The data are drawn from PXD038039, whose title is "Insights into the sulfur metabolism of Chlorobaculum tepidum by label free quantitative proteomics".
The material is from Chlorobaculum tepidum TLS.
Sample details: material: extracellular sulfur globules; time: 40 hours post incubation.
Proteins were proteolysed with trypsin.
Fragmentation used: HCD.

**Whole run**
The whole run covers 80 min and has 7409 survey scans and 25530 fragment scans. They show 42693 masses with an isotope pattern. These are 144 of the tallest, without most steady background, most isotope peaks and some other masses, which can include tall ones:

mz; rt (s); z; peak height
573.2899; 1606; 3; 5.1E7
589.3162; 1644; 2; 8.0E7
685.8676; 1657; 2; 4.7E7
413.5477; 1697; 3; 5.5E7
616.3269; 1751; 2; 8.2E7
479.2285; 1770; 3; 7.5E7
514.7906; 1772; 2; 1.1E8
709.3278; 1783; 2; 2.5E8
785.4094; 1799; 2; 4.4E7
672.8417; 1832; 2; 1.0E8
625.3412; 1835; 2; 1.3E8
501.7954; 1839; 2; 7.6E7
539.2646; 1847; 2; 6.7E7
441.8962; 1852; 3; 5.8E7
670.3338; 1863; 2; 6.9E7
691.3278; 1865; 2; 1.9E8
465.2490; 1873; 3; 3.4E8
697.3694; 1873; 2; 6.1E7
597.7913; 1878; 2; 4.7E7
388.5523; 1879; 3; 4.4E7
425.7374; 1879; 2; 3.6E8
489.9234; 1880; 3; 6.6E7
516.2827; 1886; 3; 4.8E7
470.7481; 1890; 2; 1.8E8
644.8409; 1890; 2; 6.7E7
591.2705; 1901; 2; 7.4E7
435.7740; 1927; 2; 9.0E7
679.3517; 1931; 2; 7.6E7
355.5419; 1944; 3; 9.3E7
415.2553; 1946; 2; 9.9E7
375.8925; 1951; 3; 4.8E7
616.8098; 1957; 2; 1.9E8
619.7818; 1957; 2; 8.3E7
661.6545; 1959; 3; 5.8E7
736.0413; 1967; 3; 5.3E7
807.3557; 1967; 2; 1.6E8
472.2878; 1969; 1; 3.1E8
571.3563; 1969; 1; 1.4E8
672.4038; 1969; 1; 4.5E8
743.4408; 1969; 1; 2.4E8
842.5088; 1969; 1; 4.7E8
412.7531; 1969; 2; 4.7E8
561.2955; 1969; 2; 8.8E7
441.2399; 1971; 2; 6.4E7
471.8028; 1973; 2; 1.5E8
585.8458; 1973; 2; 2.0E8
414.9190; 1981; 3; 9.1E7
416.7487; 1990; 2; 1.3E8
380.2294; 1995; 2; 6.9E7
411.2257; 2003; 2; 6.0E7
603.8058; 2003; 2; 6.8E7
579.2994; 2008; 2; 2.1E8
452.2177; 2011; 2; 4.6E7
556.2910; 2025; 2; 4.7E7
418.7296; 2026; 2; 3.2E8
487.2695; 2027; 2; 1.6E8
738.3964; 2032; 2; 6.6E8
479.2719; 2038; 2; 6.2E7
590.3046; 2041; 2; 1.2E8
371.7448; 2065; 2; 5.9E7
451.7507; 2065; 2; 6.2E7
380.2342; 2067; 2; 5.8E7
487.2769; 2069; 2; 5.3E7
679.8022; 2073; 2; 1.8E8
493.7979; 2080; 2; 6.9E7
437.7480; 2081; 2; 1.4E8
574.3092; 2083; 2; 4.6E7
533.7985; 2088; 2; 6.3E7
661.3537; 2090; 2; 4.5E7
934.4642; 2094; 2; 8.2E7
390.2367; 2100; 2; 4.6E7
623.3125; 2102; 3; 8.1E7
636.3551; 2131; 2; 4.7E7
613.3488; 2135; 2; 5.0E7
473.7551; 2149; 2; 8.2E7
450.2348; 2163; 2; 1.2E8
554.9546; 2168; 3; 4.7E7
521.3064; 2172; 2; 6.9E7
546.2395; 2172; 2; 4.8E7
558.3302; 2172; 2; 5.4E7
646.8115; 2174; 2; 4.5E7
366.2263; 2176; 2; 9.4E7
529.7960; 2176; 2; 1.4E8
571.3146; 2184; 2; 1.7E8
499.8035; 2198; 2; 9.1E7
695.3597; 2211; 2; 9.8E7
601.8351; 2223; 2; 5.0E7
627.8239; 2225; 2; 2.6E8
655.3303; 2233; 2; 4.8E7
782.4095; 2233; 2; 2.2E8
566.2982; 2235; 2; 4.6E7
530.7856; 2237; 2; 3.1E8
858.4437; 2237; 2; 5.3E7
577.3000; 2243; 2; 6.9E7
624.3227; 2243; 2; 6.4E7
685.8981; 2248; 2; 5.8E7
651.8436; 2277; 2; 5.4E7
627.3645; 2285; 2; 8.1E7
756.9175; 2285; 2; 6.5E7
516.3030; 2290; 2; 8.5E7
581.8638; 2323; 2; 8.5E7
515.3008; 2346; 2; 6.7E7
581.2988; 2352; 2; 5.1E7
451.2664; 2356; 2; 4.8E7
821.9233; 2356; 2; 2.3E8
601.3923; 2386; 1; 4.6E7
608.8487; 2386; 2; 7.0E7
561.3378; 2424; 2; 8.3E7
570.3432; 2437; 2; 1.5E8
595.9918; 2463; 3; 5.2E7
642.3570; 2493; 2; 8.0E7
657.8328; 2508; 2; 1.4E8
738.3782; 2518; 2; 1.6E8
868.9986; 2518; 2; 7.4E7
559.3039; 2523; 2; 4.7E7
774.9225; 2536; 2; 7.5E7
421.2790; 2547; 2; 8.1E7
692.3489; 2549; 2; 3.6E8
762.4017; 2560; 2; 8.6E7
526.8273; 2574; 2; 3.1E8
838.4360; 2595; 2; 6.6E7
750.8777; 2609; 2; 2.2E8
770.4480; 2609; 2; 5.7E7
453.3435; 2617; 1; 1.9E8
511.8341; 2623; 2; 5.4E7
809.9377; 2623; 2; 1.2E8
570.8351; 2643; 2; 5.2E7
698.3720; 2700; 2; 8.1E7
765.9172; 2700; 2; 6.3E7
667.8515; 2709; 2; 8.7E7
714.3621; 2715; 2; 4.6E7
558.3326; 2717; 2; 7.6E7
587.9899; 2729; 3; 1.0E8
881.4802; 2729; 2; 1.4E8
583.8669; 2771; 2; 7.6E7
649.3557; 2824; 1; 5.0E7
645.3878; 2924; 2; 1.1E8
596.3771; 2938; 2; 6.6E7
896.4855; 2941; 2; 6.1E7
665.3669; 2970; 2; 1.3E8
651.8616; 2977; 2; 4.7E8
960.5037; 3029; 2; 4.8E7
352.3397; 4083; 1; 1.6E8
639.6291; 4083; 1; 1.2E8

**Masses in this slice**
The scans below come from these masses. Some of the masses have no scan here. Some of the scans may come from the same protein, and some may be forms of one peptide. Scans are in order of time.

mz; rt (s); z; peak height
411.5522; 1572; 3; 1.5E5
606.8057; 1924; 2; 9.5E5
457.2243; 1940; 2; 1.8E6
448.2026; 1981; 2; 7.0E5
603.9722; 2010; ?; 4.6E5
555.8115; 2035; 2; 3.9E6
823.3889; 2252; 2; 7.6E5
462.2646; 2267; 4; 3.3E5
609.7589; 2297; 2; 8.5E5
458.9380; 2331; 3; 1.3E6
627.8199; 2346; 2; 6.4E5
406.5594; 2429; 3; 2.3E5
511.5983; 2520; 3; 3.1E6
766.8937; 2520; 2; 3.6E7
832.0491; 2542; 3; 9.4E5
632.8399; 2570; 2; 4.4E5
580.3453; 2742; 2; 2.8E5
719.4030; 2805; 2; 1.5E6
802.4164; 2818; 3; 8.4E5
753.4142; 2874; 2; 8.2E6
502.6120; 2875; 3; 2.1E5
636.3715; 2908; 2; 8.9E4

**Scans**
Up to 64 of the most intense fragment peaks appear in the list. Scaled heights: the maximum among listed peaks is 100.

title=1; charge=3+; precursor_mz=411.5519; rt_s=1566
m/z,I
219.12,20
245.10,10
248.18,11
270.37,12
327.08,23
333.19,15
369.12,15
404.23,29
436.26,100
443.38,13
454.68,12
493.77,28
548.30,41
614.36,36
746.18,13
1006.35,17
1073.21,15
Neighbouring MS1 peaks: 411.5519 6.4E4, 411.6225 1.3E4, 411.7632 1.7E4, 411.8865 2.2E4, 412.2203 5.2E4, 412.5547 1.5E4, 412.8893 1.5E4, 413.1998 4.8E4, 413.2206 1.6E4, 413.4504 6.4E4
Interpreted peaks:
y3 +GTR	333.19
y4 +A	404.23
y6 +PI	614.36
y8^2 +TR	436.26
y9^2 +D	493.77
a2	219.12
Match: M(ox)VDTRPIAGTR
How sure: 99%
Source protein: Anthranilate synthase component 1 (trpE, Q8KCH3)

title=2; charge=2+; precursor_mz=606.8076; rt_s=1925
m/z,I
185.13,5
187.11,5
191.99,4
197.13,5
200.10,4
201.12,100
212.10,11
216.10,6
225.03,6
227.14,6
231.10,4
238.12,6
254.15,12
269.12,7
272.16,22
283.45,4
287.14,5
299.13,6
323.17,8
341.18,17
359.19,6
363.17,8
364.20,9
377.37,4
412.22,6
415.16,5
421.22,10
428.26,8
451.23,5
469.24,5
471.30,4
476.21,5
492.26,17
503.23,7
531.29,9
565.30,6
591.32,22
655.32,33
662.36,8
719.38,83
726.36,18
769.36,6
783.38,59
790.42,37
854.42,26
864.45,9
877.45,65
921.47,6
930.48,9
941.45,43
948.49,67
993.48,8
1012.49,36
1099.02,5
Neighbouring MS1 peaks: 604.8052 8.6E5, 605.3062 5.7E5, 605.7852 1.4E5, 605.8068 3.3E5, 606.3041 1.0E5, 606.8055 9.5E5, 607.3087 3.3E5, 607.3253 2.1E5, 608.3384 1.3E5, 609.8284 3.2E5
Interpreted peaks:
y3 +VM(ox)R	421.22
y4 +A	492.26
y5 +Y	655.32
y6 +A	726.36
y7 +G	783.38
y8 +A	854.42
y9 +S	941.45
y10 +A	1012.49
b2 +SL	201.12
b3 +A	272.16
b4 +S	359.19
y4-64	428.26
y5-64	591.32
y6-64	662.36
y7-64	719.38
y8-64	790.42
y9-64	877.45
y10-64	948.49
b3-18	254.15
b4-18	341.18
b5-18	412.22
b6-18	469.24
internal-LA	185.13
internal-AGA	200.10
internal-SAG	216.10
internal-ASAG	287.14
internal-AGAY	363.17
Match: SLASAGAYAVM(ox)R
How sure: 99%
Source protein: 8-amino-7-oxononanoate synthase (bioF-2, Q8KGB7)

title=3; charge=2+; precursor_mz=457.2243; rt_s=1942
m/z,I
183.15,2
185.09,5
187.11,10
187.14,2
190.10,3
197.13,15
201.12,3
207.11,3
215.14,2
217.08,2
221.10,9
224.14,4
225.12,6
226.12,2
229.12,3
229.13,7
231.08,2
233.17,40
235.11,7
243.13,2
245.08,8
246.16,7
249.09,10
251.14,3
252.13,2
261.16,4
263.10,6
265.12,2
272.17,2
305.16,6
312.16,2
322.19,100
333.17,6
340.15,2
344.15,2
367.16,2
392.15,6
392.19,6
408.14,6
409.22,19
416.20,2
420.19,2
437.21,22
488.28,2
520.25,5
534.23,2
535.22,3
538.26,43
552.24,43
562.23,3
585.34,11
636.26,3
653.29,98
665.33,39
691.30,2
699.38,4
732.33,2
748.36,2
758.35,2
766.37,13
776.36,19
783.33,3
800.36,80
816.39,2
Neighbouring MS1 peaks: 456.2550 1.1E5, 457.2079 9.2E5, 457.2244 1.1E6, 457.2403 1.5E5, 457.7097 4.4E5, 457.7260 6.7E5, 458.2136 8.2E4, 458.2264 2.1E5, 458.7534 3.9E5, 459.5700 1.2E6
Interpreted peaks:
y2 +AR	246.16
y3 +Y	409.22
y4 +E	538.26
y5 +D	653.29
y6 +F	800.36
b2 +IF	261.16
y2-17	229.13
y3-17	392.19
y4-18	520.25
y5-17	636.26
y6-17	783.33
a2	233.17
internal-YA-28	207.11
internal-DE-28	217.08
internal-YA	235.11
internal-DE	245.08
internal-FD	263.10
internal-FDE	392.15
internal-DEY	408.14
Match: IFDEYAR
How sure: 99%
Source protein: BchE/P-methylase family (CT1697, Q8KBT5)

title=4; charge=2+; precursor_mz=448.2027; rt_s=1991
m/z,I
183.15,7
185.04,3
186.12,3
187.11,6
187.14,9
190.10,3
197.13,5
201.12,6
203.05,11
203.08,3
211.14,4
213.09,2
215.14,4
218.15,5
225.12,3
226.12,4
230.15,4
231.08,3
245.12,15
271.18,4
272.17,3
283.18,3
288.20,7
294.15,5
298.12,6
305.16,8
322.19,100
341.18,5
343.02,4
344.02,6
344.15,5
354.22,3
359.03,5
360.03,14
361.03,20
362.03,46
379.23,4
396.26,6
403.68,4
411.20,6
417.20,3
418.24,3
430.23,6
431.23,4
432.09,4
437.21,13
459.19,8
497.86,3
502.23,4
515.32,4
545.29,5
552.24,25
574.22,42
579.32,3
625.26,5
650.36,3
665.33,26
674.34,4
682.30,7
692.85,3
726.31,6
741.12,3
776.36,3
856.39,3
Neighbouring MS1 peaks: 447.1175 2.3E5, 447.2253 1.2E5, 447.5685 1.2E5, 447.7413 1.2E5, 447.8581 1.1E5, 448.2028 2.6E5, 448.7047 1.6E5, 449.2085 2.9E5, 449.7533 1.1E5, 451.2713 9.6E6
Interpreted peaks: none
Match: unidentified

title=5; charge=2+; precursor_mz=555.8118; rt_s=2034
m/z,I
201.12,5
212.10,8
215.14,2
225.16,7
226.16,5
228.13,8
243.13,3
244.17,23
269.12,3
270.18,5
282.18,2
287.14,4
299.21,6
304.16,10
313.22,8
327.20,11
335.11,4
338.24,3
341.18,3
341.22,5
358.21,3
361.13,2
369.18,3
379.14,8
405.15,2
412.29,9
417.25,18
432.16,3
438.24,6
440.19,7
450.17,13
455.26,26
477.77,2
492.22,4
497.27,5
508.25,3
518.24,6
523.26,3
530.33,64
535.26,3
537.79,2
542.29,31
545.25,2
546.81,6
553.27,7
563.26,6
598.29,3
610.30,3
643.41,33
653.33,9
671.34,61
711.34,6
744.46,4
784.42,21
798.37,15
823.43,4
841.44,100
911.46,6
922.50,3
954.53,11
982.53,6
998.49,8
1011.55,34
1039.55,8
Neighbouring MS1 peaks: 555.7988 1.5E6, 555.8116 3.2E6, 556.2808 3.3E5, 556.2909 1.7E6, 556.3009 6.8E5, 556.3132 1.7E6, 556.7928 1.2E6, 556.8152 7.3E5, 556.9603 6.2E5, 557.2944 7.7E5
Interpreted peaks:
y2 +PK	244.17
y3 +N	358.21
y4 +P	455.26
y5 +S	542.29
y6 +E	671.34
y7 +I	784.42
y8 +G	841.44
y9 +L	954.53
y9^2	477.77
y10 +G	1011.55
b3 +VGL	270.18
b4 +G	327.20
y2-18	226.16
y3-17	341.18
y4-17	438.24
y6-18	653.33
y8-18	823.43
y10-18^2	497.27
a4	299.21
precursor-18^2	546.81
internal-PN	212.10
internal-IE-28	215.14
internal-GLG	228.13
internal-IE	243.13
internal-GLGI	341.22
Match: VGLGIESPNPK
How sure: 99%
Source protein: BchE/P-methylase family (CT1697, Q8KBT5)
Likely also present: ISISTSGGSFR, 2+, precursor 556.29. Ions: b2 201.12, y5 523.26, y6 610.30, y7 711.34, y8 798.37, y9 911.46, y10 998.49

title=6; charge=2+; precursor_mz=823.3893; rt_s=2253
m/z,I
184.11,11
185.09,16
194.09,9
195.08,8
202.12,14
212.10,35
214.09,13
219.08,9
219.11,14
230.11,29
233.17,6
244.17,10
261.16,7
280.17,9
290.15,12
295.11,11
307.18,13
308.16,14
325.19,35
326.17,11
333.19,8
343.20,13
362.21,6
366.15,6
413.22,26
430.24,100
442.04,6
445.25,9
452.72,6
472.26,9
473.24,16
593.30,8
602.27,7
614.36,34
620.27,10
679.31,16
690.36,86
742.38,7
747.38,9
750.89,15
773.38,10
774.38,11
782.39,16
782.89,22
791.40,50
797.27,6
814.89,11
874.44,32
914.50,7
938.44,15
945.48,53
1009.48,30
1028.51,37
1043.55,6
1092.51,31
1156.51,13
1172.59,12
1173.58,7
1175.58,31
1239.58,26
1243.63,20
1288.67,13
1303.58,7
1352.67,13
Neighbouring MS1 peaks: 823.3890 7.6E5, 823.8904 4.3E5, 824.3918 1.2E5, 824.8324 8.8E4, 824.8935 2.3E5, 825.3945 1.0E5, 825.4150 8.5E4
Interpreted peaks:
y3 +GTR	333.19
y4 +P	430.24
y5 +Y	593.30
y6 +P	690.36
y7 +T	791.40
y8 +M(ox)	938.44
y9 +A	1009.48
y10 +M(ox)	1156.51
y11 +F	1303.58
b2 +QT	230.11
b3 +L	343.20
y4-17	413.22
y7-17	774.38
y8-64	874.44
y9-64	945.48
y10-64	1092.51
y11-64	1239.58
y12-64	1352.67
b2-18	212.10
b3-18	325.19
b3-17	326.17
b4-18	472.26
b4-17	473.24
b5-17	620.27
a2	202.12
internal-M(ox)A	219.08
internal-LF-28	233.17
internal-LF	261.16
internal-FM(ox)	295.11
internal-TLF	362.21
internal-FM(ox)A	366.15
Match: QTLFM(ox)AM(ox)TPYPGTR
How sure: 99%
Source protein: BchE/P-methylase family (CT1697, Q8KBT5)

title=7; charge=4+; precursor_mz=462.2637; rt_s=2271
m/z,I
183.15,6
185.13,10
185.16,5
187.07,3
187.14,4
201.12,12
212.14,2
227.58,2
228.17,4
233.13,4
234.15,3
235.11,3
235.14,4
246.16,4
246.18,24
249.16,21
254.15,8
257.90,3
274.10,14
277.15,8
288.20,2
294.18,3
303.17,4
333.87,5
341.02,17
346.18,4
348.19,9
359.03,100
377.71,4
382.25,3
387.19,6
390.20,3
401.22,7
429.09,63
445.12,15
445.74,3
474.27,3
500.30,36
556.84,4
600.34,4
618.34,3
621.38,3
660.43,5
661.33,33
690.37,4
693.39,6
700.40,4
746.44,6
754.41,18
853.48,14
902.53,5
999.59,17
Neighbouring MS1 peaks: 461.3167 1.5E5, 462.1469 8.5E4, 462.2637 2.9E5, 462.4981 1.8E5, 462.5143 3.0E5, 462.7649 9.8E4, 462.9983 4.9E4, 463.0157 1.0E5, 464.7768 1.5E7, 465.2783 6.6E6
Interpreted peaks:
y2 +VK	246.18
y5 +KED	618.34
y6 +K	746.44
y8 +GV	902.53
y9 +P	999.59
y9^2	500.30
y9^3	333.87
y10^2 +I	556.84
y13^2 +SAD	693.39
b2 +AI	185.13
b3 +Y	348.19
y2-18	228.17
y5-18	600.34
internal-PGV	254.15
internal-SAD	274.10
internal-PGVK	382.25
internal-LSAD	387.19
Match: AIYLSADIPGVKKEDVK
How sure: 99%
Source protein: Heat shock protein, Hsp20 family (CT1970, Q8KB28)

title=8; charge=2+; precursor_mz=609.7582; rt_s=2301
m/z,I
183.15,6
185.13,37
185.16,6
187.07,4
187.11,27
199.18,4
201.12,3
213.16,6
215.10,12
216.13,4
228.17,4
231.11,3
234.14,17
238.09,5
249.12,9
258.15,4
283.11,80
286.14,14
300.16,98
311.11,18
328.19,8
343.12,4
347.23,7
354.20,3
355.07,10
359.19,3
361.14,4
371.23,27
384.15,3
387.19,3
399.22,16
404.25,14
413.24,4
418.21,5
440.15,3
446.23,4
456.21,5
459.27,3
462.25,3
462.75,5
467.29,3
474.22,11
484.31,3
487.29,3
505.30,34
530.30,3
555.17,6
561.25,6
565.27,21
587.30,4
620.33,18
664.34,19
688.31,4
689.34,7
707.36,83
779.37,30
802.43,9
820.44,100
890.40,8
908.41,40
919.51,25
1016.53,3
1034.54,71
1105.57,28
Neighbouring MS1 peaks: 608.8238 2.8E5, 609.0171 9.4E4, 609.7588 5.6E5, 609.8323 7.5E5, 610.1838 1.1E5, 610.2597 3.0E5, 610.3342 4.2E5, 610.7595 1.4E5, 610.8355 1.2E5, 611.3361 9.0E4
Interpreted peaks:
y3 +NER	418.21
y4 +F	565.27
y5 +V	664.34
y6 +D	779.37
y7 +E	908.41
b2 +M(diox)F	311.11
b3 +E	440.15
b4 +D	555.17
y7-18	890.40
a2	283.11
Match: M(diox)FEDVFNER
How sure: 80%
Source protein: Heat shock protein, Hsp20 family (CT1970, Q8KB28), if the peptide is right

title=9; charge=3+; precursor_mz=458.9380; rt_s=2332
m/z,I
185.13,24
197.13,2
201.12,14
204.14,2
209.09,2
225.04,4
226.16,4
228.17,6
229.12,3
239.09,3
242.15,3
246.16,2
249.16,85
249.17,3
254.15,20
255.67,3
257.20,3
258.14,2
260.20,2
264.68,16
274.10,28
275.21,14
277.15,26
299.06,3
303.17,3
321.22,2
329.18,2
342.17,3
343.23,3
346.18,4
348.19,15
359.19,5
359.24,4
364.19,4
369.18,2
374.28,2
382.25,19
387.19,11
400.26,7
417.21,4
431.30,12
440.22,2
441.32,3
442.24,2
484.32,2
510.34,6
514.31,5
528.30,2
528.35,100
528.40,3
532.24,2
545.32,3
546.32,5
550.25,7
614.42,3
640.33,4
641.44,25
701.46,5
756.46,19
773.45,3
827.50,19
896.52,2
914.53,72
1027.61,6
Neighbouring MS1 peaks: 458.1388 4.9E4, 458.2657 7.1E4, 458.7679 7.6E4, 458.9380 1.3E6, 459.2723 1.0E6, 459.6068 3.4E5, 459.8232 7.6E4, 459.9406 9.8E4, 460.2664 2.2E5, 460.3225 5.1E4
Against scan 7, this peptide measures about 471.23 Da lighter. Recurring here: that scan's b2 and b3. Moved by the same mass, divided by the ion's charge: that scan's y6 to 275.21 (y2 here), y8 to 431.30 (y4 here), y9 to 528.35 (y5 here), y9^2 to 264.68 (y5^2 here), y10^2 to 321.22 (y6^2 here).
Interpreted peaks:
y2 +KK	275.21
y3 +V	374.28
y4 +G	431.30
y5 +P	528.35
y5^2	264.68
y6 +I	641.44
y6^2	321.22
y7 +D	756.46
y8 +A	827.50
y9 +S	914.53
y10 +L	1027.61
y10^2	514.31
b2 +AI	185.13
b3 +Y	348.19
y2-18	257.20
y9-18	896.52
internal-LS	201.12
internal-VK	228.17
internal-DI	229.12
internal-IY-28	249.16
internal-PGV	254.15
internal-SAD	274.10
internal-IY	277.15
internal-YLS-18	346.18
internal-YLS	364.19
internal-PGVK	382.25
internal-LSAD	387.19
Match: AIYLSADIPGVKK
How sure: 99%
Source protein: Heat shock protein, Hsp20 family (CT1970, Q8KB28)

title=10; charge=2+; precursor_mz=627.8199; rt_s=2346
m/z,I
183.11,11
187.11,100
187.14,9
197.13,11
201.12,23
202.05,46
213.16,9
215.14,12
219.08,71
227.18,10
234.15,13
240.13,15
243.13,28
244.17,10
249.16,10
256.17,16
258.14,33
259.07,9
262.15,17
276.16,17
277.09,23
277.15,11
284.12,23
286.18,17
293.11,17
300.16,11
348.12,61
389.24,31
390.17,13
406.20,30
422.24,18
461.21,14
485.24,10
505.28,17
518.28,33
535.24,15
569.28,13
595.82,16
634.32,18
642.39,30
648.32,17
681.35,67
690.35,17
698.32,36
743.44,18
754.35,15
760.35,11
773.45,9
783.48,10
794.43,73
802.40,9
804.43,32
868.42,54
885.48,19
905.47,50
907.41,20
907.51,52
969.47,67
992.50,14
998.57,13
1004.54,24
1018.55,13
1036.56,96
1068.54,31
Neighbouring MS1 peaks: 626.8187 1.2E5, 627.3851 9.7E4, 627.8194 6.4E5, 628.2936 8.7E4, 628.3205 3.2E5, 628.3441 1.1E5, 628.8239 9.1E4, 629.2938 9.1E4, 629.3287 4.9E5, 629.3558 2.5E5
Interpreted peaks:
y2 +EK	276.16
y3 +L	389.24
y4 +E	518.28
y5 +Y	681.35
y6 +I	794.43
y7 +I	907.51
y8 +E	1036.56
b2 +AM(ox)	219.08
b3 +E	348.12
b4 +I	461.21
y2-18	258.14
y8-18	1018.55
b3-64	284.12
b7-64	802.40
precursor-64^2	595.82
internal-M(ox)EI	390.17
internal-IYE	406.20
internal-YELE	535.24
Match: AM(ox)EIIYELEK
How sure: 99%
Source protein: Anthranilate synthase component 1 (trpE, Q8KCH3)

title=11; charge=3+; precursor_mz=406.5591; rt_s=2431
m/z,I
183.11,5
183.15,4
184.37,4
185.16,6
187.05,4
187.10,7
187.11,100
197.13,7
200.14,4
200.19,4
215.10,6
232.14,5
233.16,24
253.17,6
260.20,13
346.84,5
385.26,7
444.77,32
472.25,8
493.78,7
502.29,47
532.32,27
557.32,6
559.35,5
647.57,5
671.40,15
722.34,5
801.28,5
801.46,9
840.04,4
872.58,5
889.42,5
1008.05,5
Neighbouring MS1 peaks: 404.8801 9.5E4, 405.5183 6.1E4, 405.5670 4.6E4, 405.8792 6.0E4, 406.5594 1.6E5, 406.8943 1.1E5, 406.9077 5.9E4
Interpreted peaks:
y3 +PLR	385.26
y4 +F	532.32
y7^2 +SIR	444.77
y8^2 +D	502.29
b2 +DV	215.10
y5-17	671.40
y8-17^2	493.78
a2	187.11
internal-DSIR	472.25
Match: DVDSIRFPLR
How sure: 90%
Source protein: BchE/P-methylase family (CT1697, Q8KBT5)

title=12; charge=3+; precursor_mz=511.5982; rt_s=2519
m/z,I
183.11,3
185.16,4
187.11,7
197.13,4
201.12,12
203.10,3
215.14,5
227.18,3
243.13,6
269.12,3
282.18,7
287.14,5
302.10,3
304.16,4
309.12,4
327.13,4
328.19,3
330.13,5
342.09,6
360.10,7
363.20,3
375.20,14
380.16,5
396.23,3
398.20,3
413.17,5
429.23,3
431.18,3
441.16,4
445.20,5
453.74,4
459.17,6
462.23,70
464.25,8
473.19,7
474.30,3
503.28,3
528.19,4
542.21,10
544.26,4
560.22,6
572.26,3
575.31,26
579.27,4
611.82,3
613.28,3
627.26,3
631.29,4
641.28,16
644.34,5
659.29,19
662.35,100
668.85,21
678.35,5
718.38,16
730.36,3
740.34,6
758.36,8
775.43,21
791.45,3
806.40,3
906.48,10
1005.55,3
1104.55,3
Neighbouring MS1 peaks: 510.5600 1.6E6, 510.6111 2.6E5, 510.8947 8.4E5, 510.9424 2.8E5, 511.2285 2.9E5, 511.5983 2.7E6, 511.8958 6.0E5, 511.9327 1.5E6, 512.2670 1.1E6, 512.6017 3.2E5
Interpreted peaks:
y2 +ER	304.16
y3 +A	375.20
y4 +S	462.23
y5 +I	575.31
y6 +S	662.35
y7 +I	775.43
y10 +DDV	1104.55
b2 +VS	187.11
b4 +IE	429.23
b5 +D	544.26
b6 +D	659.29
b7 +V	758.36
y2-17	287.14
y4-17	445.20
y6-18	644.34
b3-18	282.18
b6-18	641.28
b7-18	740.34
a6	631.29
a7	730.36
internal-SI-18	183.11
internal-SI	201.12
internal-IE-28	215.14
internal-IE	243.13
internal-DVI	328.19
internal-DDV	330.13
internal-EDD-18	342.09
internal-EDD	360.10
internal-EDDV	459.17
internal-IEDD	473.19
Match: VSIEDDVISISAER
How sure: 99%
Source protein: Heat shock protein, Hsp20 family (CT1970, Q8KB28)

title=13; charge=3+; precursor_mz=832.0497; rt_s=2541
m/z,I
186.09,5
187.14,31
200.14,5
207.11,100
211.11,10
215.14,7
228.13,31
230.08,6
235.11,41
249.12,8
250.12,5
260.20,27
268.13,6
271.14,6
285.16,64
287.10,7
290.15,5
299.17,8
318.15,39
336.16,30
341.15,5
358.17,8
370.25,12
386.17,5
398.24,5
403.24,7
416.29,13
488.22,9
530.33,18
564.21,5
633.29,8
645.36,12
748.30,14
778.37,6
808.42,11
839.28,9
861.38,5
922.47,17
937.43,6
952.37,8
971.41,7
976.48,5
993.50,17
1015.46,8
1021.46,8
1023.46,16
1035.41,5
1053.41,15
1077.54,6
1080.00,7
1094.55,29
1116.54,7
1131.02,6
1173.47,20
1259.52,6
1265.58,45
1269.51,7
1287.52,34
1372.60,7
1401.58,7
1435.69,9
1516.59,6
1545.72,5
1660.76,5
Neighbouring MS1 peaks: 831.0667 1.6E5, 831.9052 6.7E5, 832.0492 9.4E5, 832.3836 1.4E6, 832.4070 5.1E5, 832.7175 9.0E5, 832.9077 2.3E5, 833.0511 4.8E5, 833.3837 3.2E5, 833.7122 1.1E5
Interpreted peaks:
y2 +LK	260.20
y4 +GV	416.29
y5 +N	530.33
y6 +D	645.36
y7 +Y	808.42
y8 +N	922.47
y9 +A	993.50
y10 +T	1094.55
y14	1545.72
y15 +D	1660.76
y17^2 +NV	937.43
y19^2 +GD	1023.46
y20^2 +I	1080.00
b2 +SF	235.11
b3 +T	336.16
b11	1173.47
b12 +N	1287.52
y9-17	976.48
y10-17	1077.54
b3-18	318.15
b12-18	1269.51
a2	207.11
a12	1259.52
internal-AN	186.09
internal-TI-28	187.14
internal-NI-28	200.14
internal-TI	215.14
internal-NI	228.13
internal-DN	230.08
internal-FT	249.12
internal-NGV	271.14
internal-GDN	287.10
internal-GDNV	386.17
Match: SFTIGDNVDSDNITANYDNGVLK and a sodium ion in place of a proton (+21.982 Da), position not fixed by the fragments
How sure: 90%
Source protein: Heat shock protein, Hsp20 family (CT1970, Q8KB28)

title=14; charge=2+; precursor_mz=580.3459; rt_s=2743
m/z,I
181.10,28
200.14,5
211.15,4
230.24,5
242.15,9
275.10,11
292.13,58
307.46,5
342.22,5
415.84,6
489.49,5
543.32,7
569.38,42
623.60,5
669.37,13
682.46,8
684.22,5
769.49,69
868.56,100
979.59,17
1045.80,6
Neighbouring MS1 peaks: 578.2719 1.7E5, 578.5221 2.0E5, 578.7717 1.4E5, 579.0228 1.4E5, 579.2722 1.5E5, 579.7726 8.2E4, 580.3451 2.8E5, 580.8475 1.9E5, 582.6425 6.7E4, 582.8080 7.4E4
Interpreted peaks:
y5	569.38
y6 +L	682.46
y7 +S	769.49
y8 +V	868.56
b2 +YQ	292.13
y3-17	342.22
y9-17	979.59
b2-17	275.10
internal-LP	211.15
Match: YQVSLPLLAR
How sure: 90%
Source protein: Esterase (CT1208, Q8KD47)

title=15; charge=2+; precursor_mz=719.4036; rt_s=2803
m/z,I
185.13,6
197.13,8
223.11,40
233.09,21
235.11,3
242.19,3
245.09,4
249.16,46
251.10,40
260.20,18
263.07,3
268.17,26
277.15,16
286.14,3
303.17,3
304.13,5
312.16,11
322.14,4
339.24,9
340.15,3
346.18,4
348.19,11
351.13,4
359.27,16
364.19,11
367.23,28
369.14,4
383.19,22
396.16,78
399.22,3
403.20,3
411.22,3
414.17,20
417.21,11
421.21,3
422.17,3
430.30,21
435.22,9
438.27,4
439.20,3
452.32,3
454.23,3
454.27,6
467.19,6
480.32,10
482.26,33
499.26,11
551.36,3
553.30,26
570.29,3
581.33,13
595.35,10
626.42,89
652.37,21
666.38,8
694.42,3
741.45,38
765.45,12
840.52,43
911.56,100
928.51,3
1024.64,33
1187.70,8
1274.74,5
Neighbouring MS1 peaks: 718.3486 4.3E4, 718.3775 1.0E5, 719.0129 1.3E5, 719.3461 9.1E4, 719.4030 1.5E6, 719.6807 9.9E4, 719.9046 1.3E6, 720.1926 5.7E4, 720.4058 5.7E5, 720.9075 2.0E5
Interpreted peaks:
y2 +LK	260.20
y3 +V	359.27
y4 +A	430.30
y6 +PV	626.42
y7 +D	741.45
y8 +V	840.52
y9 +A	911.56
y10 +I	1024.64
y11 +Y	1187.70
y12 +S	1274.74
b2 +YS	251.10
b3 +Y	414.17
y2-18	242.19
b2-18	233.09
b3-18	396.16
a2	223.11
internal-IA	185.13
internal-PV	197.13
internal-YI-28	249.16
internal-PVA	268.17
internal-YI	277.15
internal-AVD	286.14
internal-VDP	312.16
internal-SYI-18	346.18
internal-YIA	348.19
internal-SYI	364.19
internal-PVAV	367.23
internal-AVDP	383.19
internal-IAVD	399.22
internal-VDPV	411.22
internal-SYIA	435.22
internal-PVAVL	480.32
Match: YSYIAVDPVAVLK
How sure: 99%
Source protein: Anthranilate synthase component 1 (trpE, Q8KCH3)

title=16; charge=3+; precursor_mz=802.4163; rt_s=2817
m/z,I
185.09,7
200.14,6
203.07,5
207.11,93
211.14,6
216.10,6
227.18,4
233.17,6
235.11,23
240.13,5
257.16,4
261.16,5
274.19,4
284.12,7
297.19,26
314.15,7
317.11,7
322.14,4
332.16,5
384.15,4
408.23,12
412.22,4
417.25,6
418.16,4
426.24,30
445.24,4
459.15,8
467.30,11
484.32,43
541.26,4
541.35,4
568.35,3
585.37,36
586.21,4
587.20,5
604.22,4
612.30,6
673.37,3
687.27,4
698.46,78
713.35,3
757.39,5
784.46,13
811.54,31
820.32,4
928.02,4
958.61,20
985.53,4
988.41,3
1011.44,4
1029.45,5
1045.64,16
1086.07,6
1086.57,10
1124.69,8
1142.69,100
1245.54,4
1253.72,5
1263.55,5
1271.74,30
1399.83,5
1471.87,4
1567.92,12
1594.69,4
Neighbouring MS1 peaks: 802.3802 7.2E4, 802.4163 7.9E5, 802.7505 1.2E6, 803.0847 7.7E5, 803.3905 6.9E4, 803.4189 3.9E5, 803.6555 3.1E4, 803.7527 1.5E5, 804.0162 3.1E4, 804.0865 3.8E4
Interpreted peaks:
y2 +VR	274.19
y4 +PL	484.32
y5 +T	585.37
y6 +L	698.46
y7 +I	811.54
y8 +F	958.61
y9 +S	1045.64
y10 +P	1142.69
y11 +E	1271.74
y12 +K	1399.83
y14 +PA	1567.92
y14^2	784.46
y17^2 +TAD	928.02
y20^2 +SDN	1086.07
b2 +SF	235.11
b3 +S	322.14
b12	1263.55
b15 +PSF	1594.69
y2-17	257.16
y4-17	467.30
y5-17	568.35
y10-18	1124.69
y11-18	1253.72
b8-18	820.32
b12-18	1245.54
a2	207.11
internal-PS	185.09
internal-AK	200.14
internal-SD	203.07
internal-PL	211.14
internal-NT	216.10
internal-IL	227.18
internal-FI-28	233.17
internal-FI	261.16
internal-ADP	284.12
internal-PAK	297.19
internal-PSF-18	314.15
internal-SDN	317.11
internal-PSF	332.16
internal-DPAK	412.22
internal-SDNT	418.16
internal-PAKE	426.24
internal-PSFI	445.24
y20^2 iso1	1086.57
Match: SFSDNTADPAKEPSFILTPLVR
How sure: 99%
Source protein: Anthranilate synthase component 1 (trpE, Q8KCH3)

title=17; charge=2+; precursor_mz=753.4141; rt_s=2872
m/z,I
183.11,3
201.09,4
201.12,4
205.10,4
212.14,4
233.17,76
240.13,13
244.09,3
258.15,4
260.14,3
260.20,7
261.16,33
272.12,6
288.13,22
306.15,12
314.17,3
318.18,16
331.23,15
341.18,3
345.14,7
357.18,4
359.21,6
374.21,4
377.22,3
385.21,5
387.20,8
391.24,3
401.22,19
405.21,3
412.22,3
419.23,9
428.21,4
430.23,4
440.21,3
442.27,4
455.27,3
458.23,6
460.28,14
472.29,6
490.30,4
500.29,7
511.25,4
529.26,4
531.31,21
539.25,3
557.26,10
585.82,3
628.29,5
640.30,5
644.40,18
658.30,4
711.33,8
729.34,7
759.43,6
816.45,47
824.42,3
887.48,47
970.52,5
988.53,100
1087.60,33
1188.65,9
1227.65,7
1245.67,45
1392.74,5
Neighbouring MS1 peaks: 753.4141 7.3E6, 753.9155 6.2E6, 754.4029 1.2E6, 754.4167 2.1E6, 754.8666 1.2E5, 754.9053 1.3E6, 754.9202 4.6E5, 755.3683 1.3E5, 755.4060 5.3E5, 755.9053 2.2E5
Interpreted peaks:
y2 +LK	260.20
y3 +A	331.23
y4 +E	460.28
y5 +A	531.31
y6 +I	644.40
y7 +D	759.43
y8 +G	816.45
y9 +A	887.48
y10 +T	988.53
y11 +V	1087.60
y12 +T	1188.65
y13 +G	1245.67
y14 +F	1392.74
b2 +LF	261.16
b3 +G	318.18
b4 +T	419.23
y4-18	442.27
y10-18	970.52
y12-18^2	585.82
y13-18	1227.65
b4-18	401.22
b5-18	500.29
a2	233.17
a4	391.24
internal-TV-18	183.11
internal-AE	201.09
internal-TV	201.12
internal-FG	205.10
internal-GTV-18	240.13
internal-AGD	244.09
internal-GTV	258.15
internal-AEA	272.12
internal-FGT-18	288.13
internal-FGT	306.15
internal-IAE	314.17
internal-TAGD	345.14
internal-AGDI	357.18
internal-IAEA	385.21
internal-FGTV	405.21
Match: LFGTVTAGDIAEALK
How sure: 99%
Source protein: Large ribosomal subunit protein bL9 (rplI, Q8KAM4)

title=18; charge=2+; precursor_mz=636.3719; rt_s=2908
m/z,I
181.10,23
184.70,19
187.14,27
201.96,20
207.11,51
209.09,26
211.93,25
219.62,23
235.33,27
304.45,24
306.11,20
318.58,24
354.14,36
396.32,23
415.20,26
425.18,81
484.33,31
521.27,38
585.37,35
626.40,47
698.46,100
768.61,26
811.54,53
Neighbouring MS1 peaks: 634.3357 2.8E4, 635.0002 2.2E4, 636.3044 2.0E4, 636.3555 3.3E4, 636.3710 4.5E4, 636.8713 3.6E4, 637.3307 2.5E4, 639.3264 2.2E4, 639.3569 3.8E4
Relative to scan 16, this peptide measures about 1133.50 Da lighter. Shared peaks include that scan's y4, y5, y6 and y7.
Interpreted peaks:
y4	484.33
y5 +T	585.37
y6 +L	698.46
y7 +I	811.54
b2-18	209.09
Match: EPSFILTPLVR
How sure: 90%
Source protein: Anthranilate synthase component 1 (trpE, Q8KCH3)

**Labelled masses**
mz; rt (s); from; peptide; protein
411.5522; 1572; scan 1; M(ox)VDTRPIAGTR; trpE
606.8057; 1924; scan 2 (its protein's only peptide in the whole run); SLASAGAYAVM(ox)R; bioF-2 (rests on one peptide)
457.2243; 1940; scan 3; IFDEYAR; BchE/P-methylase family (Q8KBT5)
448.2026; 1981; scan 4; unknown; -
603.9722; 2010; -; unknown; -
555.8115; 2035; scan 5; VGLGIESPNPK; BchE/P-methylase family (Q8KBT5)
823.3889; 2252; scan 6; QTLFM(ox)AM(ox)TPYPGTR; BchE/P-methylase family (Q8KBT5)
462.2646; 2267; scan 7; AIYLSADIPGVKKEDVK; Heat shock protein, Hsp20 family (Q8KB28)
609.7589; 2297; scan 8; M(diox)FEDVFNER (uncertain); Heat shock protein, Hsp20 family (Q8KB28), if the peptide is right
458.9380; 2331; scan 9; AIYLSADIPGVKK; Heat shock protein, Hsp20 family (Q8KB28)
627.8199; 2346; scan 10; AM(ox)EIIYELEK; trpE
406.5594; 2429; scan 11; DVDSIRFPLR; BchE/P-methylase family (Q8KBT5)
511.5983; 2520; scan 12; VSIEDDVISISAER; Heat shock protein, Hsp20 family (Q8KB28)
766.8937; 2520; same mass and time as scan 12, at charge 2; VSIEDDVISISAER; Heat shock protein, Hsp20 family (Q8KB28)
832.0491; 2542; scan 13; SFTIGDNVDSDNITANYDNGVLK with a sodium ion in place of a proton (+21.982 Da) (unlocalised); Heat shock protein, Hsp20 family (Q8KB28)
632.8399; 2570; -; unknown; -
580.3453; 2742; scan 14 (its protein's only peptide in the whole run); YQVSLPLLAR; Esterase (Q8KD47) (rests on one peptide)
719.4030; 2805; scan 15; YSYIAVDPVAVLK; trpE
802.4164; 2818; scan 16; SFSDNTADPAKEPSFILTPLVR; trpE
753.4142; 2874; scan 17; LFGTVTAGDIAEALK; rplI
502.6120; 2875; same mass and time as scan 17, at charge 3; LFGTVTAGDIAEALK; rplI
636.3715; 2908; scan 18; EPSFILTPLVR; trpE

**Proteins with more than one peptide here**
- Scans 1, 10, 15, 16 and 18: 5 peptides of Anthranilate synthase component 1 (trpE, Q8KCH3). These scans cover residues 4-25, 61-73, 313-323 and 421-430 of its 504 residues.
- Scans 3, 5, 6 and 11: 4 peptides of BchE/P-methylase family (CT1697, Q8KBT5). These scans cover residues 163-172, 295-305 and 363-383 of its 602 residues.
- Scans 7, 9, 12 and 13: 4 peptides of Heat shock protein, Hsp20 family (CT1970, Q8KB28). These scans cover residues 47-77 and 101-123 of its 142 residues. Scan 8 may belong here too.